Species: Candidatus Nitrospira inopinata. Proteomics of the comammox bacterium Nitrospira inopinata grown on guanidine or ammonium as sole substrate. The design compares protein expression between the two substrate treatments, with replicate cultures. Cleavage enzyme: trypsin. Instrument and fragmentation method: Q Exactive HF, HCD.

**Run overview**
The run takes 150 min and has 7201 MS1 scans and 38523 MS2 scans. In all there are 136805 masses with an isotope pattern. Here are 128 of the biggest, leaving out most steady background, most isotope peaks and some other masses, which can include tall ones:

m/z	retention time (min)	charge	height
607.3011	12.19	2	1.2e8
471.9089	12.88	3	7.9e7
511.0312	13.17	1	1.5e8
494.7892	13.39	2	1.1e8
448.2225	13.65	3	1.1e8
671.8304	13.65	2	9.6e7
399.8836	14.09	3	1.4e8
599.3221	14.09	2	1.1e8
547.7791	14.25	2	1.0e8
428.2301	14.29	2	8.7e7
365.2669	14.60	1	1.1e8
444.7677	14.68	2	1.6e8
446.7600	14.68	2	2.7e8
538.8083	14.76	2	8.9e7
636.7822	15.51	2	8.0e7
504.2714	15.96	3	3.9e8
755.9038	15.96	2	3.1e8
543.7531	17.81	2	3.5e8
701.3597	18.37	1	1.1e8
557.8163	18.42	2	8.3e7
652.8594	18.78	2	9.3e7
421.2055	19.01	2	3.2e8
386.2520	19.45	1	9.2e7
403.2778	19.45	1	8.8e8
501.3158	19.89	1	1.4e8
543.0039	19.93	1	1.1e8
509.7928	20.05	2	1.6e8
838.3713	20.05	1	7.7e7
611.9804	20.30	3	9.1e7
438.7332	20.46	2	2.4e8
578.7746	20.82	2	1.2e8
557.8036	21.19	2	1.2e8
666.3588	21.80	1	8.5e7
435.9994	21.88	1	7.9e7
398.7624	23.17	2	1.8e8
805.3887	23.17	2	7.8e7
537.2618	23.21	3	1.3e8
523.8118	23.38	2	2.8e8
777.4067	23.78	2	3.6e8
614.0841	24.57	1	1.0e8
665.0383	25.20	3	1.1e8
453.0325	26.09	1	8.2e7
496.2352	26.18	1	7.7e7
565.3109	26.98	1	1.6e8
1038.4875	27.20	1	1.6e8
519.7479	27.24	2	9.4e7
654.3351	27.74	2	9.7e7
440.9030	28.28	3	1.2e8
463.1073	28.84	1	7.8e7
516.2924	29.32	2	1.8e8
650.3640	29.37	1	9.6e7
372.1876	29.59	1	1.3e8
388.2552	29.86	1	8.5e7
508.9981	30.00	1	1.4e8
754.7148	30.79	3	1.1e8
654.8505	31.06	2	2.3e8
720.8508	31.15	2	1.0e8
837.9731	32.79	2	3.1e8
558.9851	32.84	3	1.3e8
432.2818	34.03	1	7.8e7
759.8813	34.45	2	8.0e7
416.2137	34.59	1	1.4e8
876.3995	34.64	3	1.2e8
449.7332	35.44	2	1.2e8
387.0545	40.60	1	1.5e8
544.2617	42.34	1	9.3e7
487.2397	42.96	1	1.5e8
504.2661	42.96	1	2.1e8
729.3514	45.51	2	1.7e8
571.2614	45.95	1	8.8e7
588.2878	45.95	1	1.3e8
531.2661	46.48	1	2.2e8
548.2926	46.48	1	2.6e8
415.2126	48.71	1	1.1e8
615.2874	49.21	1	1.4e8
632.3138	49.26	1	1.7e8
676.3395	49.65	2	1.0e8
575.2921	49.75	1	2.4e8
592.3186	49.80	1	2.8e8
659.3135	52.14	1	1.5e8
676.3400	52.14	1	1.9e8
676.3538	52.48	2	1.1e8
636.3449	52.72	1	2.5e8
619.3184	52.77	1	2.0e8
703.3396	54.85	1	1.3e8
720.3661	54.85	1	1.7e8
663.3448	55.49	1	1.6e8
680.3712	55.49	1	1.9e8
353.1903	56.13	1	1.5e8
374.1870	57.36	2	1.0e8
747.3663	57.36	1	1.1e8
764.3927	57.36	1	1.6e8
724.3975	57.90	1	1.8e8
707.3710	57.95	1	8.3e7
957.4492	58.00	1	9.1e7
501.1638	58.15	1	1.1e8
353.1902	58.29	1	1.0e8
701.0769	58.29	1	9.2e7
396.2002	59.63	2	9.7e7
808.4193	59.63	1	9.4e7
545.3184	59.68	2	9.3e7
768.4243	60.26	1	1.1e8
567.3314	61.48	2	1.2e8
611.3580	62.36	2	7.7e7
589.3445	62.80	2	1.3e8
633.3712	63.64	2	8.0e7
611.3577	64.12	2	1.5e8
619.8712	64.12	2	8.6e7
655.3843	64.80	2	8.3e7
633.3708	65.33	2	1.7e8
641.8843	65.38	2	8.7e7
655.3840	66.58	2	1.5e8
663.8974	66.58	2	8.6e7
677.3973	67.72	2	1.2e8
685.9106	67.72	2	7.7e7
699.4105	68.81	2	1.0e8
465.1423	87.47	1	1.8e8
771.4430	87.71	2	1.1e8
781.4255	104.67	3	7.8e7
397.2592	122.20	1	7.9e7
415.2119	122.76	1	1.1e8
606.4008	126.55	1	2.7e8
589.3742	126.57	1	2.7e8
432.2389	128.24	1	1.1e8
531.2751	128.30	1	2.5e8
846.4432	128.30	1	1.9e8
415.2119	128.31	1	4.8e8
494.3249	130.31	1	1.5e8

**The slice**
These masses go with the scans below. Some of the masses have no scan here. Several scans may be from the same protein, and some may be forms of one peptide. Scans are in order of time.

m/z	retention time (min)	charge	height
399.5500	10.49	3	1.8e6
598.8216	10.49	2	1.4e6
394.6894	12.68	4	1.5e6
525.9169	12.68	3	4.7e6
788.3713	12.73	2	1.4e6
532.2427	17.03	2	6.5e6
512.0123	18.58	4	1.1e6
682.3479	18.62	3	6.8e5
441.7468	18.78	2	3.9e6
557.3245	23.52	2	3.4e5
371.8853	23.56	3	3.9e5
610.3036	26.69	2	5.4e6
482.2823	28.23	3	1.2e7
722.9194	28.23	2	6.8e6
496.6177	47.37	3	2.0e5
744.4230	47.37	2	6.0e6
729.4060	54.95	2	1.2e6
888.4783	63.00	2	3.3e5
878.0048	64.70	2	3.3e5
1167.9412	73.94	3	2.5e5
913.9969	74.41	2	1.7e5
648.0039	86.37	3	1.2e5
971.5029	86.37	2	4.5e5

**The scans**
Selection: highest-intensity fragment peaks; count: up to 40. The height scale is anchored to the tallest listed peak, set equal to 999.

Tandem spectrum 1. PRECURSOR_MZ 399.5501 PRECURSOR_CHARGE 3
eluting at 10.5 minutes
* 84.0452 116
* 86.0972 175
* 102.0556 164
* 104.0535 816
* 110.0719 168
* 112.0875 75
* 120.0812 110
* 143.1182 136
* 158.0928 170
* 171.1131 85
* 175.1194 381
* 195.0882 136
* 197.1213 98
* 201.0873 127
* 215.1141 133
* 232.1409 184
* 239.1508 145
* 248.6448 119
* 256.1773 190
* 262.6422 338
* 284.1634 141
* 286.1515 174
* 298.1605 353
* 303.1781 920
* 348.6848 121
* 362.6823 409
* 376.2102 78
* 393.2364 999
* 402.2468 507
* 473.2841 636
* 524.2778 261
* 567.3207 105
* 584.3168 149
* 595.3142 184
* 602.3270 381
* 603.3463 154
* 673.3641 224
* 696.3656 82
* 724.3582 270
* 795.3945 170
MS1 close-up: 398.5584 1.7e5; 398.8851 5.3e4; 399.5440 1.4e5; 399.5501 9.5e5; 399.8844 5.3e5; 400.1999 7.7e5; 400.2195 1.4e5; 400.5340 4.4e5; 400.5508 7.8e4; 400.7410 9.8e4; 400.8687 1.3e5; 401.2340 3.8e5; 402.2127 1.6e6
Proposed peptide: VRHMAEAVAGR
Confidence: 0.99
Protein: DUF507 domain-containing protein (NITINOP_2807, A0A0S4KTI8, Candidatus Nitrospira)
Marked peaks:
- 175.1194: y1
- 232.1409: y2
- 303.1781: y3
- 402.2468: y4
- 473.2841: y5
- 602.3270: y6
- 673.3641: y7
- 256.1773: b2
- 393.2364: b3
- 197.1213: b3^2
- 524.2778: b4
- 262.6422: b4^2
- 595.3142: b5
- 298.1605: b5^2
- 724.3582: b6
- 362.6823: b6^2
- 795.3945: b7
- 158.0928: y1-17
- 215.1141: y2-17
- 286.1515: y3-17
- 584.3168: y6-18
- 239.1508: b2-17
- 376.2102: b3-17
- 567.3207: a5
- 696.3656: a6
- 143.1182: internal AV-28
- 171.1131: internal AV
- 201.0873: internal AE
- 84.0452: immonium E-18
- 102.0556: immonium E
- 104.0535: immonium M
- 110.0719: immonium H
- 112.0875: immonium R-17

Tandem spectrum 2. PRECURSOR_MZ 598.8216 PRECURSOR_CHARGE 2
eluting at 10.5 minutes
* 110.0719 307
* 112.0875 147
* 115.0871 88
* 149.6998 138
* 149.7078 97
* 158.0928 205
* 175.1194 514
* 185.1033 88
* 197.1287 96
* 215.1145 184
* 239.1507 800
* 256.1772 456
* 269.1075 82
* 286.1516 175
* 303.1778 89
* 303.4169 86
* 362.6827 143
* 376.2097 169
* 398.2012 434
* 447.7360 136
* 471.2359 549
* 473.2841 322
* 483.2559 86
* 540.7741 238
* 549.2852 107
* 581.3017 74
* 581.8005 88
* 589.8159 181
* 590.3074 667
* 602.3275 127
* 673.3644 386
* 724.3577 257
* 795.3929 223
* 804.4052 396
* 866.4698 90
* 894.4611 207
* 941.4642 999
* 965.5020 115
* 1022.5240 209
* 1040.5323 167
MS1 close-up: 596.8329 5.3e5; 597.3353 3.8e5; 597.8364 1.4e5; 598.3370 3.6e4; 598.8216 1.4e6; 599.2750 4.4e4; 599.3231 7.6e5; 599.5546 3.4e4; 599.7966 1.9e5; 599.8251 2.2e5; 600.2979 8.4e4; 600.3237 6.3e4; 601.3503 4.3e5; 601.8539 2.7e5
Same neutral mass as scan 1, in a different charge state and at about the same time. Shared peaks include scan 1's b6, b6^2, b7, y1, y3, y5, y6 and y7.
Proposed peptide: VRHMAEAVAGR
Confidence: 0.99
Protein: DUF507 domain-containing protein (NITINOP_2807, A0A0S4KTI8, Candidatus Nitrospira)
Marked peaks:
- 175.1194: y1
- 303.1778: y3
- 473.2841: y5
- 602.3275: y6
- 673.3644: y7
- 804.4052: y8
- 941.4642: y9
- 471.2359: y9^2
- 549.2852: y10^2
- 256.1772: b2
- 724.3577: b6
- 362.6827: b6^2
- 795.3929: b7
- 398.2012: b7^2
- 894.4611: b8
- 447.7360: b8^2
- 965.5020: b9
- 483.2559: b9^2
- 1022.5240: b10
- 158.0928: y1-17
- 215.1145: y2-17
- 286.1516: y3-17
- 540.7741: y10-17^2
- 239.1507: b2-17
- 376.2097: b3-17
- 866.4698: a8
- 589.8159: precursor-18^2
- 590.3074: precursor-17^2
- 269.1075: internal HM
- 110.0719: immonium H
- 112.0875: immonium R-17

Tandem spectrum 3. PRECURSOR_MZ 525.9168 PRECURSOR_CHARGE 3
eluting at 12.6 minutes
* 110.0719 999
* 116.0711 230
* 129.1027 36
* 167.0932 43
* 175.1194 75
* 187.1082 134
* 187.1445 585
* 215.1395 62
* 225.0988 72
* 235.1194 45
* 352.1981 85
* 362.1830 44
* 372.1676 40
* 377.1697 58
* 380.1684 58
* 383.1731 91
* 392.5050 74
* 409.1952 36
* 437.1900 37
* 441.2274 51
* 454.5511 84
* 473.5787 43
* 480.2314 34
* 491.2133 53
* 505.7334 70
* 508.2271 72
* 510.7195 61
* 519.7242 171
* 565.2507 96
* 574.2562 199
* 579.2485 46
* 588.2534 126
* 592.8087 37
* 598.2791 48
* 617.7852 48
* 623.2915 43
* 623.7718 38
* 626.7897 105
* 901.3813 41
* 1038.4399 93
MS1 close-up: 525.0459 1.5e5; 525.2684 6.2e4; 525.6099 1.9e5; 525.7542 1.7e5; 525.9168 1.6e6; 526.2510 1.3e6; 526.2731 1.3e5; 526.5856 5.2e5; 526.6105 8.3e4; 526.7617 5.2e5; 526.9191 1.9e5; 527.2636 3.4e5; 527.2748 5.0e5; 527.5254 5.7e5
Proposed peptide: TIHSFHTEGAGGGHAP
Confidence: 0.99
Protein: Urease subunit alpha (ureC, A0A0S4KV95, Candidatus Nitrospira)
Marked peaks:
- 116.0711: y1
- 187.1082: y2
- 623.2915: y8
- 215.1395: b2
- 352.1981: b3
- 362.1830: b6^2
- 598.2791: b12^2
- 626.7897: b13^2
- 617.7852: b13-18^2
- 187.1445: a2
- 225.0988: internal HS
- 372.1676: internal HSF
- 110.0719: immonium H

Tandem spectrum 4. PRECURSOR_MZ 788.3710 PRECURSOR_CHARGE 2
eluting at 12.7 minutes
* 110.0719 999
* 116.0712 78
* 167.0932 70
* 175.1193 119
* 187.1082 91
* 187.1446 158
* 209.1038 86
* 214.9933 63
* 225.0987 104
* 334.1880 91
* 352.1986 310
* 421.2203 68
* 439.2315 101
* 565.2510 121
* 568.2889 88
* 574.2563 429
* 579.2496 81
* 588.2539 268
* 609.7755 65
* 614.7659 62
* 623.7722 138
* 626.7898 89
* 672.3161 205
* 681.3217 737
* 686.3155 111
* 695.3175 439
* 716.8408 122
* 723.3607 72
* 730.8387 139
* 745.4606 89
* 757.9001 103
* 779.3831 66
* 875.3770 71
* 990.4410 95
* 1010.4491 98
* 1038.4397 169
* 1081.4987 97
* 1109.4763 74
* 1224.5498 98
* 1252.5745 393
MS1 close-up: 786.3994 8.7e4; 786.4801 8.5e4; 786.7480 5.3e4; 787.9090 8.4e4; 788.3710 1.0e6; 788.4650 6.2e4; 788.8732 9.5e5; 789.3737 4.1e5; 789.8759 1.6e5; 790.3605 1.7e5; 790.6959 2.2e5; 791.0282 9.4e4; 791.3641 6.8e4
The same neutral mass as scan 3, in a different charge state and at about the same time. Recurring here: that scan's b3, b13^2, y1 and y2.
Proposed peptide: TIHSFHTEGAGGGHAP
Confidence: 0.99
Protein: Urease subunit alpha (ureC, A0A0S4KV95, Candidatus Nitrospira)
Marked peaks:
- 116.0712: y1
- 187.1082: y2
- 990.4410: y11
- 1224.5498: y13
- 352.1986: b3
- 439.2315: b4
- 723.3607: b6
- 1081.4987: b10
- 1252.5745: b13
- 626.7898: b13^2
- 695.3175: b14^2
- 730.8387: b15^2
- 334.1880: b3-18
- 421.2203: b4-18
- 568.2889: b5-18
- 686.3155: b14-18^2
- 187.1446: a2
- 209.1038: internal HA
- 225.0987: internal HS
- 110.0719: immonium H

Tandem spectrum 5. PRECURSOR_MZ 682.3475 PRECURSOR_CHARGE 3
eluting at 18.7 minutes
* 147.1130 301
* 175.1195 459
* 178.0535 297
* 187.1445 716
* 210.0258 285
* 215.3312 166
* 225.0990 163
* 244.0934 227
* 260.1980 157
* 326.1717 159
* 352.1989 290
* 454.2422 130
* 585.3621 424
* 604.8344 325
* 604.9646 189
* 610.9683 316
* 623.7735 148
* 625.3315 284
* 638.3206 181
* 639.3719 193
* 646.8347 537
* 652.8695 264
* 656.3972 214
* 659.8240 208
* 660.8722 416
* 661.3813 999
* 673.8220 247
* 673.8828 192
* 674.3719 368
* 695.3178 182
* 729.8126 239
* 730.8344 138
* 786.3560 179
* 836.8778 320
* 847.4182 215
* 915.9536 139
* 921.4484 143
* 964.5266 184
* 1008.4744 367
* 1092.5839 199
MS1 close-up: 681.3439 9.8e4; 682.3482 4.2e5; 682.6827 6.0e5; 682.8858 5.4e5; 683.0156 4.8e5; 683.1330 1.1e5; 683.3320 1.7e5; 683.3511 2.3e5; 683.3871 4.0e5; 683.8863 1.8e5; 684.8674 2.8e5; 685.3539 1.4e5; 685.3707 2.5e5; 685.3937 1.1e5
Compared with scan 3, this peptide measures about 469.29 Da heavier. The peaks in common include that scan's b3. Moved by the same mass: that scan's y1 to 585.3621 (y5 here), y2 to 656.3972 (y6 here), y8 to 1092.5839 (y12 here).
Proposed peptide: TIHSFHTEGAGGGHAPDIIK
Confidence: 0.90
Protein: Urease subunit alpha (ureC, A0A0S4KV95, Candidatus Nitrospira)
Marked peaks:
- 147.1130: y1
- 260.1980: y2
- 187.1445: y3^2
- 585.3621: y5
- 656.3972: y6
- 964.5266: y10
- 1092.5839: y12
- 847.4182: y17^2
- 915.9536: y18^2
- 610.9683: y18^3
- 352.1989: b3
- 695.3178: b14^2
- 730.8344: b15^2
- 836.8778: b17^2
- 639.3719: y6-17
- 326.1717: internal PDI

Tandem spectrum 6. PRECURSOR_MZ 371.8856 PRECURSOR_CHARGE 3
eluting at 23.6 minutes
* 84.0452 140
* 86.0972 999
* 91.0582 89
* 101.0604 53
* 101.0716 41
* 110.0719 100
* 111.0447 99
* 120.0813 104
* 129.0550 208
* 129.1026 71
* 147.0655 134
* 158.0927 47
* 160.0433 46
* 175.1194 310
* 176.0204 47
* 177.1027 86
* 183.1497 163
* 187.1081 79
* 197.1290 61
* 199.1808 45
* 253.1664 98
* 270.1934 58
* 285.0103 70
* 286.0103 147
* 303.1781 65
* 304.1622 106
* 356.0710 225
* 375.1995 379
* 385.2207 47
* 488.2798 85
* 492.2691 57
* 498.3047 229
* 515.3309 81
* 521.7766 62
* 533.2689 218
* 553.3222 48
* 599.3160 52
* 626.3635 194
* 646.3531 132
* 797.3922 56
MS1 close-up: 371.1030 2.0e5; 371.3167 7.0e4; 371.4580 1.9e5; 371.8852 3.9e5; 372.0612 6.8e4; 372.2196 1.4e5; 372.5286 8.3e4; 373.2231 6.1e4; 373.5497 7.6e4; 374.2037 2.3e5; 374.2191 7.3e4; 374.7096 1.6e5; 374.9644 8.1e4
Proposed peptide: IRIDQLAER
Confidence: 0.99
Protein: Putative HTH-type transcriptional regulator, rrf2 family (NITINOP_1272, A0A0S4KPE5, Candidatus Nitrospira)
Marked peaks:
- 175.1194: y1
- 304.1622: y2
- 375.1995: y3
- 488.2798: y4
- 270.1934: b2
- 498.3047: b4
- 626.3635: b5
- 158.0927: y1-17
- 599.3160: y5-17
- 492.2691: y8-17^2
- 253.1664: b2-17
- 385.2207: internal RID
- 84.0452: immonium E-18
- 86.0972: immonium L/I
- 101.0716: immonium Q

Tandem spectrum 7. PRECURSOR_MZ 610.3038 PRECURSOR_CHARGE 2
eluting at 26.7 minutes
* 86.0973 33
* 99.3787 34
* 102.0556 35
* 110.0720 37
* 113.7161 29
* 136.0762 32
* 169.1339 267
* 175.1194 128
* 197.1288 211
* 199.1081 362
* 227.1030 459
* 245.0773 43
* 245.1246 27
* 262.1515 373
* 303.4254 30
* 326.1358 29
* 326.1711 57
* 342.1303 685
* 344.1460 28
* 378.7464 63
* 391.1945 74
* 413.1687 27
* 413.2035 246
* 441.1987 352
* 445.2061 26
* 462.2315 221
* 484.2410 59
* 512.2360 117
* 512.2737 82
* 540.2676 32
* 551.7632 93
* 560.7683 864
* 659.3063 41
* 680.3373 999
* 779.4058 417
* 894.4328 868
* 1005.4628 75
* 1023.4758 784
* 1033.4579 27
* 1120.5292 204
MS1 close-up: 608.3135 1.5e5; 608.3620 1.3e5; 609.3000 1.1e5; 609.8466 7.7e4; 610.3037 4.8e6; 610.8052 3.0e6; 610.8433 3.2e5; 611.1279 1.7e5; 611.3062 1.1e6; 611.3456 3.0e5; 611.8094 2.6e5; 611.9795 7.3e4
Proposed peptide: VPEDVAFAESR
Confidence: 0.99
Protein: Urease subunit alpha (ureC, A0A0S4KV95, Candidatus Nitrospira)
Marked peaks:
- 175.1194: y1
- 262.1515: y2
- 391.1945: y3
- 462.2315: y4
- 680.3373: y6
- 779.4058: y7
- 894.4328: y8
- 1023.4758: y9
- 1120.5292: y10
- 560.7683: y10^2
- 197.1288: b2
- 326.1711: b3
- 441.1987: b4
- 540.2676: b5
- 245.1246: y2-17
- 445.2061: y4-17
- 1005.4628: y9-18
- 551.7632: y10-18^2
- 169.1339: a2
- 413.2035: a4
- 512.2737: a5
- 199.1081: internal PE-28
- 227.1030: internal PE
- 245.0773: internal ED
- 326.1358: internal EDV-18
- 342.1303: internal PED
- 344.1460: internal EDV
- 512.2360: internal PEDVA
- 659.3063: internal PEDVAF
- 102.0556: immonium E

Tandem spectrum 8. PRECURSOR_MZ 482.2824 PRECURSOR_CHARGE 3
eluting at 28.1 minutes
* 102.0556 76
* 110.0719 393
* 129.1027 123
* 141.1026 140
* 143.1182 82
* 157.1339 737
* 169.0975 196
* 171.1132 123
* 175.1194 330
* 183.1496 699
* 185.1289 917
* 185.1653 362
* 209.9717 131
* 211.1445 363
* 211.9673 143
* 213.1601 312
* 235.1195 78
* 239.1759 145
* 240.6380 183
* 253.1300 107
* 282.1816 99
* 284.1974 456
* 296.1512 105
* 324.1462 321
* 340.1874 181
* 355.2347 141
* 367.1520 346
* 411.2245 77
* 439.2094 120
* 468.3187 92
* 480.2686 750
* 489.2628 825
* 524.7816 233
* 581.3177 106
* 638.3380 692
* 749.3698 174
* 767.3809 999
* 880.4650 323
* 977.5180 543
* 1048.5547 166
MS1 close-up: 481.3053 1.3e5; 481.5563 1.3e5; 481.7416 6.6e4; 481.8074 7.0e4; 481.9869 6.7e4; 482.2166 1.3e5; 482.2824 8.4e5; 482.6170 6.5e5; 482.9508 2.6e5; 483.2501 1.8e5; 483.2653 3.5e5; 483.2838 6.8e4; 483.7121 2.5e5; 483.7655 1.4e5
Proposed peptide: LAVIAPIEGTPAHR
Confidence: 0.99
Protein: Carboxy-terminal-processing protease (ctpA, A0A0S4L0D6, Candidatus Nitrospira)
Marked peaks:
- 175.1194: y1
- 480.2686: y4
- 240.6380: y4^2
- 581.3177: y5
- 638.3380: y6
- 767.3809: y7
- 880.4650: y8
- 977.5180: y9
- 489.2628: y9^2
- 1048.5547: y10
- 524.7816: y10^2
- 185.1289: b2
- 284.1974: b3
- 468.3187: b5
- 749.3698: y7-18
- 157.1339: a2
- 141.1026: internal AP-28
- 143.1182: internal AV-28
- 169.0975: internal AP
- 171.1132: internal AV
- 183.1496: internal PI-28
- 185.1653: internal VI-28
- 211.1445: internal PI
- 213.1601: internal VI
- 282.1816: internal IAP
- 340.1874: internal PIE
- 355.2347: internal AVIA
- 411.2245: internal APIE
- 102.0556: immonium E
- 110.0719: immonium H

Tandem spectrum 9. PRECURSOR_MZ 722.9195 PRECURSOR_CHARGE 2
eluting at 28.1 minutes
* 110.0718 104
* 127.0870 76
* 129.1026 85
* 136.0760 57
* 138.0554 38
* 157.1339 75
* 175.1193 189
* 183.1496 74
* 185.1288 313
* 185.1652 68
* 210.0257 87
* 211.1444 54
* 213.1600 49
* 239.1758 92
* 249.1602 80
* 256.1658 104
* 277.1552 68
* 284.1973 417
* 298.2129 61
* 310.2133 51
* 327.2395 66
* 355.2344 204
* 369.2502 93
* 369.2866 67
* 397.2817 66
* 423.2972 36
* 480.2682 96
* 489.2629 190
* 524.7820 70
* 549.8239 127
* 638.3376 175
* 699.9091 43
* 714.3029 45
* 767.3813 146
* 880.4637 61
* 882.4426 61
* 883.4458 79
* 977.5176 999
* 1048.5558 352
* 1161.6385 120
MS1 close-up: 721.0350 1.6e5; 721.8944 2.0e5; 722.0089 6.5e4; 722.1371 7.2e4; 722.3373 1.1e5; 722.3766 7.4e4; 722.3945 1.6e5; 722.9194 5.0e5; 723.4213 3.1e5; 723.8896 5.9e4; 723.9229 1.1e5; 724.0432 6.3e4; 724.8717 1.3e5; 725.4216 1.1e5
Same neutral mass as scan 8, at another charge and at about the same time. Shared peaks include scan 8's y4, y6, y7, y8, y9, y9^2, y10 and y10^2.
Proposed peptide: LAVIAPIEGTPAHR
Confidence: 0.99
Protein: Carboxy-terminal-processing protease (ctpA, A0A0S4L0D6, Candidatus Nitrospira)
Marked peaks:
- 175.1193: y1
- 480.2682: y4
- 638.3376: y6
- 767.3813: y7
- 880.4637: y8
- 977.5176: y9
- 489.2629: y9^2
- 1048.5558: y10
- 524.7820: y10^2
- 1161.6385: y11
- 185.1288: b2
- 284.1973: b3
- 397.2817: b4
- 157.1339: a2
- 369.2866: a4
- 183.1496: internal PI-28
- 185.1652: internal VI-28
- 211.1444: internal PI
- 213.1600: internal VI
- 355.2344: internal AVIA
- 110.0718: immonium H

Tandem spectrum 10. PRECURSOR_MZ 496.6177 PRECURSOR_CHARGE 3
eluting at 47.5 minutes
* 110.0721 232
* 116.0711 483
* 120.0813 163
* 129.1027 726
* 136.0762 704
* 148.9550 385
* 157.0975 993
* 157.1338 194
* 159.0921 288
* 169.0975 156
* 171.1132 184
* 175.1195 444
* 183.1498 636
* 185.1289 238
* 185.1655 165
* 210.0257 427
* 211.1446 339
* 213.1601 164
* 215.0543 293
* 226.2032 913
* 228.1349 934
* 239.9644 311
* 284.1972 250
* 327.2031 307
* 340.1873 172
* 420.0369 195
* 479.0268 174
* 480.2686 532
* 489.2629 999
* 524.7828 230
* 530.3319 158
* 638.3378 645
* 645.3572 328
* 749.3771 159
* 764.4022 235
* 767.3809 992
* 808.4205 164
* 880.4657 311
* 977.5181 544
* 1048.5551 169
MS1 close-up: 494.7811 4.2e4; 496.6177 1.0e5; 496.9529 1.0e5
Compared with scan 8, this peptide measures about 43.01 Da heavier. The peaks in common include scan 8's y4, y6, y7, y8, y9, y9^2, y10 and y10^2. Shifted by that mass: that scan's b2 to 228.1349, b3 to 327.2031.
Proposed peptide: (carb)-LAVIAPIEGTPAHR
Confidence: 0.85
Alternative assignments: other 0.15
Protein: Carboxy-terminal-processing protease (ctpA, A0A0S4L0D6, Candidatus Nitrospira)
Marked peaks:
- 175.1195: y1
- 480.2686: y4
- 638.3378: y6
- 767.3809: y7
- 880.4657: y8
- 977.5181: y9
- 489.2629: y9^2
- 1048.5551: y10
- 524.7828: y10^2
- 157.0975: b1
- 228.1349: b2
- 327.2031: b3
- 749.3771: y7-18
- 129.1027: a1
- 157.1338: internal IA-28
- 169.0975: internal AP
- 171.1132: internal AV
- 183.1498: internal PI-28
- 185.1289: internal IA
- 185.1655: internal VI-28
- 211.1446: internal PI
- 213.1601: internal VI
- 284.1972: internal AVI
- 340.1873: internal PIE
- 110.0721: immonium H

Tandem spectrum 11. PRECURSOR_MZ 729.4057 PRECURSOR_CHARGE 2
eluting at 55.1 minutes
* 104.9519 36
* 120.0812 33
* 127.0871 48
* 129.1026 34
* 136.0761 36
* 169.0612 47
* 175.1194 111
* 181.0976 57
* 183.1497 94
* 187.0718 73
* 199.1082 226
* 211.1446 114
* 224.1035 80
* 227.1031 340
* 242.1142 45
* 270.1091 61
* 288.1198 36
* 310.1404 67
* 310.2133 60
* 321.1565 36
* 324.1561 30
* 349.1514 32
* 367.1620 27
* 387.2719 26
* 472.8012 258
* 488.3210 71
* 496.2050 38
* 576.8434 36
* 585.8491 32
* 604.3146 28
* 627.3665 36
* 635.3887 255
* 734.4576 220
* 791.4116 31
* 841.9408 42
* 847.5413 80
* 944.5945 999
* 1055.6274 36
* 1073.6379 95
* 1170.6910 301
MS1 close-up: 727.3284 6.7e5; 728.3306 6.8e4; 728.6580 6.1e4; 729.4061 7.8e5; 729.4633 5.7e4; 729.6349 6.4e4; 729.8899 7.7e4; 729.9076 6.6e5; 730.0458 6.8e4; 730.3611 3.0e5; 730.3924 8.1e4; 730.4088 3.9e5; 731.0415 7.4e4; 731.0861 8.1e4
Proposed peptide: EGTPEPLVFTLVR
Confidence: 0.99
Protein: Carboxy-terminal-processing protease (ctpA, A0A0S4L0D6, Candidatus Nitrospira)
Marked peaks:
- 175.1194: y1
- 387.2719: y3
- 488.3210: y4
- 635.3887: y5
- 734.4576: y6
- 847.5413: y7
- 944.5945: y8
- 472.8012: y8^2
- 1073.6379: y9
- 1170.6910: y10
- 585.8491: y10^2
- 187.0718: b2
- 288.1198: b3
- 1055.6274: y9-18
- 576.8434: y10-18^2
- 627.3665: y11-18^2
- 169.0612: b2-18
- 270.1091: b3-18
- 367.1620: b4-18
- 496.2050: b5-18
- 181.0976: internal TP-18
- 183.1497: internal PL-28
- 199.1082: internal TP
- 211.1446: internal PL
- 227.1031: internal PE
- 310.2133: internal PLV
- 324.1561: internal PEP
- 120.0812: immonium F

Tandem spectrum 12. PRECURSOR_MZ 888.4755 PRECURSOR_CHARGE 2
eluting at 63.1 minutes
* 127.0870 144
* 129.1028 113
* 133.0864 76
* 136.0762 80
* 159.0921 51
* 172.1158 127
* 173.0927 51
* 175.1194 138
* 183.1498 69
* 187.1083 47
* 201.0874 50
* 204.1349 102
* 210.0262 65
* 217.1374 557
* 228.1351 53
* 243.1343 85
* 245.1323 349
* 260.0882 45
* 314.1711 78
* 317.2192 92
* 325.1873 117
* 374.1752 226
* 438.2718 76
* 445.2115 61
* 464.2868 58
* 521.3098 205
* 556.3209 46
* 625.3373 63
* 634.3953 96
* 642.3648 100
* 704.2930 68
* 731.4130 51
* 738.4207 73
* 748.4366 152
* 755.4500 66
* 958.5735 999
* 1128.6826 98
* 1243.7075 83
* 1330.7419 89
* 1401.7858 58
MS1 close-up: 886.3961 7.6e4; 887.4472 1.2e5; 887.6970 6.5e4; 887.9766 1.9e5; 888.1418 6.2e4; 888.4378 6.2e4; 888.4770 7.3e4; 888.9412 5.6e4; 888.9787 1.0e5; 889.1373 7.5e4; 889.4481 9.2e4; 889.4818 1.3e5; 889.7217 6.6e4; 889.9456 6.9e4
Proposed peptide: MLEASDGIPINLGFLGK at M+1
Confidence: 0.99
Protein: Urease subunit alpha (ureC, A0A0S4KV95, Candidatus Nitrospira)
Marked peaks:
- 204.1349: y2
- 317.2192: y3
- 464.2868: y4
- 521.3098: y5
- 634.3953: y6
- 748.4366: y7
- 958.5735: y9
- 1128.6826: y11
- 1243.7075: y12
- 1330.7419: y13
- 1401.7858: y14
- 245.1323: b2
- 374.1752: b3
- 445.2115: b4
- 704.2930: b7
- 129.1028: y1-18
- 187.1083: y2-17
- 731.4130: y7-17
- 217.1374: a2
- 173.0927: internal EA-28
- 201.0874: internal EA
- 228.1351: internal IN
- 243.1343: internal LE
- 260.0882: internal SDG
- 314.1711: internal LEA
- 325.1873: internal PIN
- 438.2718: internal IPIN
- 642.3648: internal PINLGF

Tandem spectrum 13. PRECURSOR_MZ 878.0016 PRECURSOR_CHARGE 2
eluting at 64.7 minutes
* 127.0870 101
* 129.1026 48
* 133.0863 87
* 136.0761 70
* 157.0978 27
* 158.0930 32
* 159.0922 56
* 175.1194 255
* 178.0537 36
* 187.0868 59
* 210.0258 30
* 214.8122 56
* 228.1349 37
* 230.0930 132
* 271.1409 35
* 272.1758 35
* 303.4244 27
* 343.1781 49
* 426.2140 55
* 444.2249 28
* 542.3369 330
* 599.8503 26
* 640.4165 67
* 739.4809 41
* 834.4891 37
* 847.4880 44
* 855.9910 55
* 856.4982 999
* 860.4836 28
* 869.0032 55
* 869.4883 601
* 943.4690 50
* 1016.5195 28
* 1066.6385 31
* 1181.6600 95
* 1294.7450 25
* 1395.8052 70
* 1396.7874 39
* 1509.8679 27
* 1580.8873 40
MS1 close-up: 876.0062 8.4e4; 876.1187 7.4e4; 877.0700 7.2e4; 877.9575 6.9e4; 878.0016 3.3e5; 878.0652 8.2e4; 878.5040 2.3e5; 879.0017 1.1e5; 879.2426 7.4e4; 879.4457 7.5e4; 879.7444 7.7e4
Proposed peptide: (carb)-WITIDTSRVPLALAR
Confidence: 0.90
Protein: site-specific DNA-methyltransferase (adenine-specific) (NITINOP_3313, A0A0S4KY38, Candidatus Nitrospira)
Marked peaks:
- 175.1194: y1
- 640.4165: y6
- 739.4809: y7
- 542.3369: y10^2
- 599.8503: y11^2
- 230.0930: b1
- 343.1781: b2
- 444.2249: b3
- 1016.5195: b8
- 1580.8873: b14
- 158.0930: y1-17
- 1066.6385: y10-17
- 1181.6600: y11-17
- 1294.7450: y12-17
- 1395.8052: y13-17
- 426.2140: b3-18
- 869.0032: precursor-18^2
- 869.4883: precursor-17^2
- 159.0922: immonium W

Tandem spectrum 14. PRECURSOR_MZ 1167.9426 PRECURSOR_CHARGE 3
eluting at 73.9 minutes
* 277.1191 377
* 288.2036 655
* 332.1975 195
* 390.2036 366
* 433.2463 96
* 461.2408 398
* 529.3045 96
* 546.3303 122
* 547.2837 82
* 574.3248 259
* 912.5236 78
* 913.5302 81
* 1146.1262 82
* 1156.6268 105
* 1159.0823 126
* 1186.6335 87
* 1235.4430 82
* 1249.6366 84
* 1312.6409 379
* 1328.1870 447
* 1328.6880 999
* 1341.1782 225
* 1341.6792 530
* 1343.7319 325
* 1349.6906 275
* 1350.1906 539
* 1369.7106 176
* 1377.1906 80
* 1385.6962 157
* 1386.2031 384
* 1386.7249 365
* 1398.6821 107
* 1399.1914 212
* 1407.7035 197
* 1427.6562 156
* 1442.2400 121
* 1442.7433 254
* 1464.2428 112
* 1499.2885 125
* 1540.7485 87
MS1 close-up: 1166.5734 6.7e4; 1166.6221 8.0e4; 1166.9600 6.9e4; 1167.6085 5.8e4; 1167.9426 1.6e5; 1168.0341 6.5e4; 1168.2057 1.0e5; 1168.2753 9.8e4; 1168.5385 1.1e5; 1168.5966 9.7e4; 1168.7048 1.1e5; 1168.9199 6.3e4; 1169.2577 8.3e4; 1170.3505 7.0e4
Proposed peptide: no peptide assigned

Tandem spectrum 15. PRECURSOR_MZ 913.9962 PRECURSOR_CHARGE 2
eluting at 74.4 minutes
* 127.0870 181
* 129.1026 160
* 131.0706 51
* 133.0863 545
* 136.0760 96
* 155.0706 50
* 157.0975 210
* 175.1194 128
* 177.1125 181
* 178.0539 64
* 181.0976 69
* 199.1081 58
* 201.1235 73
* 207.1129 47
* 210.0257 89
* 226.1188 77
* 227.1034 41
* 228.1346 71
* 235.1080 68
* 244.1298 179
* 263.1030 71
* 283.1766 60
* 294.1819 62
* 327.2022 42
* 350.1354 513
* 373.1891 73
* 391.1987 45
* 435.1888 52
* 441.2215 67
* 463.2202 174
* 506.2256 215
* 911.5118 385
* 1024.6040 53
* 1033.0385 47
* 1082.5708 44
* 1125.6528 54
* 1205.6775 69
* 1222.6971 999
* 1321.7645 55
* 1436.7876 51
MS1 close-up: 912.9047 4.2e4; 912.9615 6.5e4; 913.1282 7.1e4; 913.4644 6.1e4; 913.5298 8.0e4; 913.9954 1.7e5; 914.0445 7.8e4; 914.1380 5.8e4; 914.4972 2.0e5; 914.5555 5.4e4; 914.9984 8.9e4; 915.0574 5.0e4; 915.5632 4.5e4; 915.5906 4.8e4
Proposed peptide: (carb)-LSFDVPTLPLFIHER
Confidence: 0.85
Alternative assignments: other 0.15
Protein: site-specific DNA-methyltransferase (adenine-specific) (NITINOP_3313, A0A0S4KY38, Candidatus Nitrospira)
Marked peaks:
- 175.1194: y1
- 441.2215: y3
- 911.5118: y7
- 1024.6040: y8
- 1125.6528: y9
- 1222.6971: y10
- 1321.7645: y11
- 1436.7876: y12
- 157.0975: b1
- 244.1298: b2
- 391.1987: b3
- 506.2256: b4
- 1205.6775: y10-17
- 226.1188: b2-18
- 373.1891: b3-18
- 129.1026: a1
- 181.0976: internal PT-18
- 199.1081: internal PT
- 207.1129: internal SF-28
- 235.1080: internal SF
- 263.1030: internal FD
- 350.1354: internal SFD

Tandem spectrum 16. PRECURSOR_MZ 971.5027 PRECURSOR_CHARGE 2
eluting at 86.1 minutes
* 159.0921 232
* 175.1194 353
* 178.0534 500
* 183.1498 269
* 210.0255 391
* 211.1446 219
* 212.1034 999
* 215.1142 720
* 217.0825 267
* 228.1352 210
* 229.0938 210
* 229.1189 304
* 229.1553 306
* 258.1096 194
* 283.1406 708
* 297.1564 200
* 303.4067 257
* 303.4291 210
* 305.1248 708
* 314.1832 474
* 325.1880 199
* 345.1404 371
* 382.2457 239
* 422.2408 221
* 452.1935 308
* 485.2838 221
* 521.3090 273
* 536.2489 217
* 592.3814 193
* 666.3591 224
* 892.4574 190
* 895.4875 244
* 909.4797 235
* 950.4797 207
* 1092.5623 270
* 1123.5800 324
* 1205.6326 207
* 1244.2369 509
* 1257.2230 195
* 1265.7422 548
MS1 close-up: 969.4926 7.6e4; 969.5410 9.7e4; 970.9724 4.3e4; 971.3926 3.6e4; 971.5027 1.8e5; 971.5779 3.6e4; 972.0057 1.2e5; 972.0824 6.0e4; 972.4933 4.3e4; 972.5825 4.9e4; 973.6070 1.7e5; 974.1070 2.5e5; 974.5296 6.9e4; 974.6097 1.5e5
Proposed peptide: NNPGGLLTAAVDVSEQFLP
Confidence: 0.90
Protein: Carboxy-terminal-processing protease (ctpA, A0A0S4L0D6, Candidatus Nitrospira)
Marked peaks:
- 229.1553: y2
- 229.0938: b2
- 666.3591: b7
- 909.4797: b10
- 1123.5800: b12
- 211.1446: y2-18
- 536.2489: b6-17
- 892.4574: b10-17

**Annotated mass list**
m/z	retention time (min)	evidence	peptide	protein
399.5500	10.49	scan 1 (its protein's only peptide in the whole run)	VRHMAEAVAGR	DUF507 domain-containing protein (A0A0S4KTI8) (rests on one peptide)
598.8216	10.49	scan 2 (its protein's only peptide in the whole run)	VRHMAEAVAGR	DUF507 domain-containing protein (A0A0S4KTI8) (rests on one peptide)
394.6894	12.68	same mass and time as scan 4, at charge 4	TIHSFHTEGAGGGHAP	ureC
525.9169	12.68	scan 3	TIHSFHTEGAGGGHAP	ureC
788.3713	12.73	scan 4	TIHSFHTEGAGGGHAP	ureC
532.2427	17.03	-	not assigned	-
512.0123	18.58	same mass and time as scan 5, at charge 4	TIHSFHTEGAGGGHAPDIIK	ureC
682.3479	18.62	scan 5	TIHSFHTEGAGGGHAPDIIK	ureC
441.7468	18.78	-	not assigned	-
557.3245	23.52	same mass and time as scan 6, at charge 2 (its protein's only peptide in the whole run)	IRIDQLAER	Putative HTH-type transcriptional regulator, rrf2 family (A0A0S4KPE5) (rests on one peptide)
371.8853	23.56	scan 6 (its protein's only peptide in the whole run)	IRIDQLAER	Putative HTH-type transcriptional regulator, rrf2 family (A0A0S4KPE5) (rests on one peptide)
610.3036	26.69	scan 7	VPEDVAFAESR	ureC
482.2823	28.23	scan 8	LAVIAPIEGTPAHR	ctpA
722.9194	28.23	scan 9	LAVIAPIEGTPAHR	ctpA
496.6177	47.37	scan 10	(carb)-LAVIAPIEGTPAHR	ctpA
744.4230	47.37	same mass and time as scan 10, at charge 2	(carb)-LAVIAPIEGTPAHR	ctpA
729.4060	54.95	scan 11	EGTPEPLVFTLVR	ctpA
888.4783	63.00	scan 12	MLEASDGIPINLGFLGK at M+1	ureC
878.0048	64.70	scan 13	(carb)-WITIDTSRVPLALAR	site-specific DNA-methyltransferase (adenine-specific) (A0A0S4KY38)
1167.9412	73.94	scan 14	not assigned	-
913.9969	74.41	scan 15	(carb)-LSFDVPTLPLFIHER	site-specific DNA-methyltransferase (adenine-specific) (A0A0S4KY38)
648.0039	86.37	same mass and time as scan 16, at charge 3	NNPGGLLTAAVDVSEQFLP	ctpA
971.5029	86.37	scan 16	NNPGGLLTAAVDVSEQFLP	ctpA

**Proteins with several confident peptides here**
- Scans 3, 4, 5, 7 and 12: 4 peptides of Urease subunit alpha (ureC, A0A0S4KV95, Candidatus Nitrospira). These scans cover residues 183-199, 270-289 and 329-339 of its 574 residues.
- Scans 8, 9, 10, 11 and 16: 3 peptides of Carboxy-terminal-processing protease (ctpA, A0A0S4L0D6, Candidatus Nitrospira). These scans cover residues 116-129, 173-185 and 239-257 of its 458 residues.
- Scans 13 and 15: 2 peptides of site-specific DNA-methyltransferase (adenine-specific) (NITINOP_3313, A0A0S4KY38, Candidatus Nitrospira). These scans cover residues 107-121 and 507-521 of its 890 residues.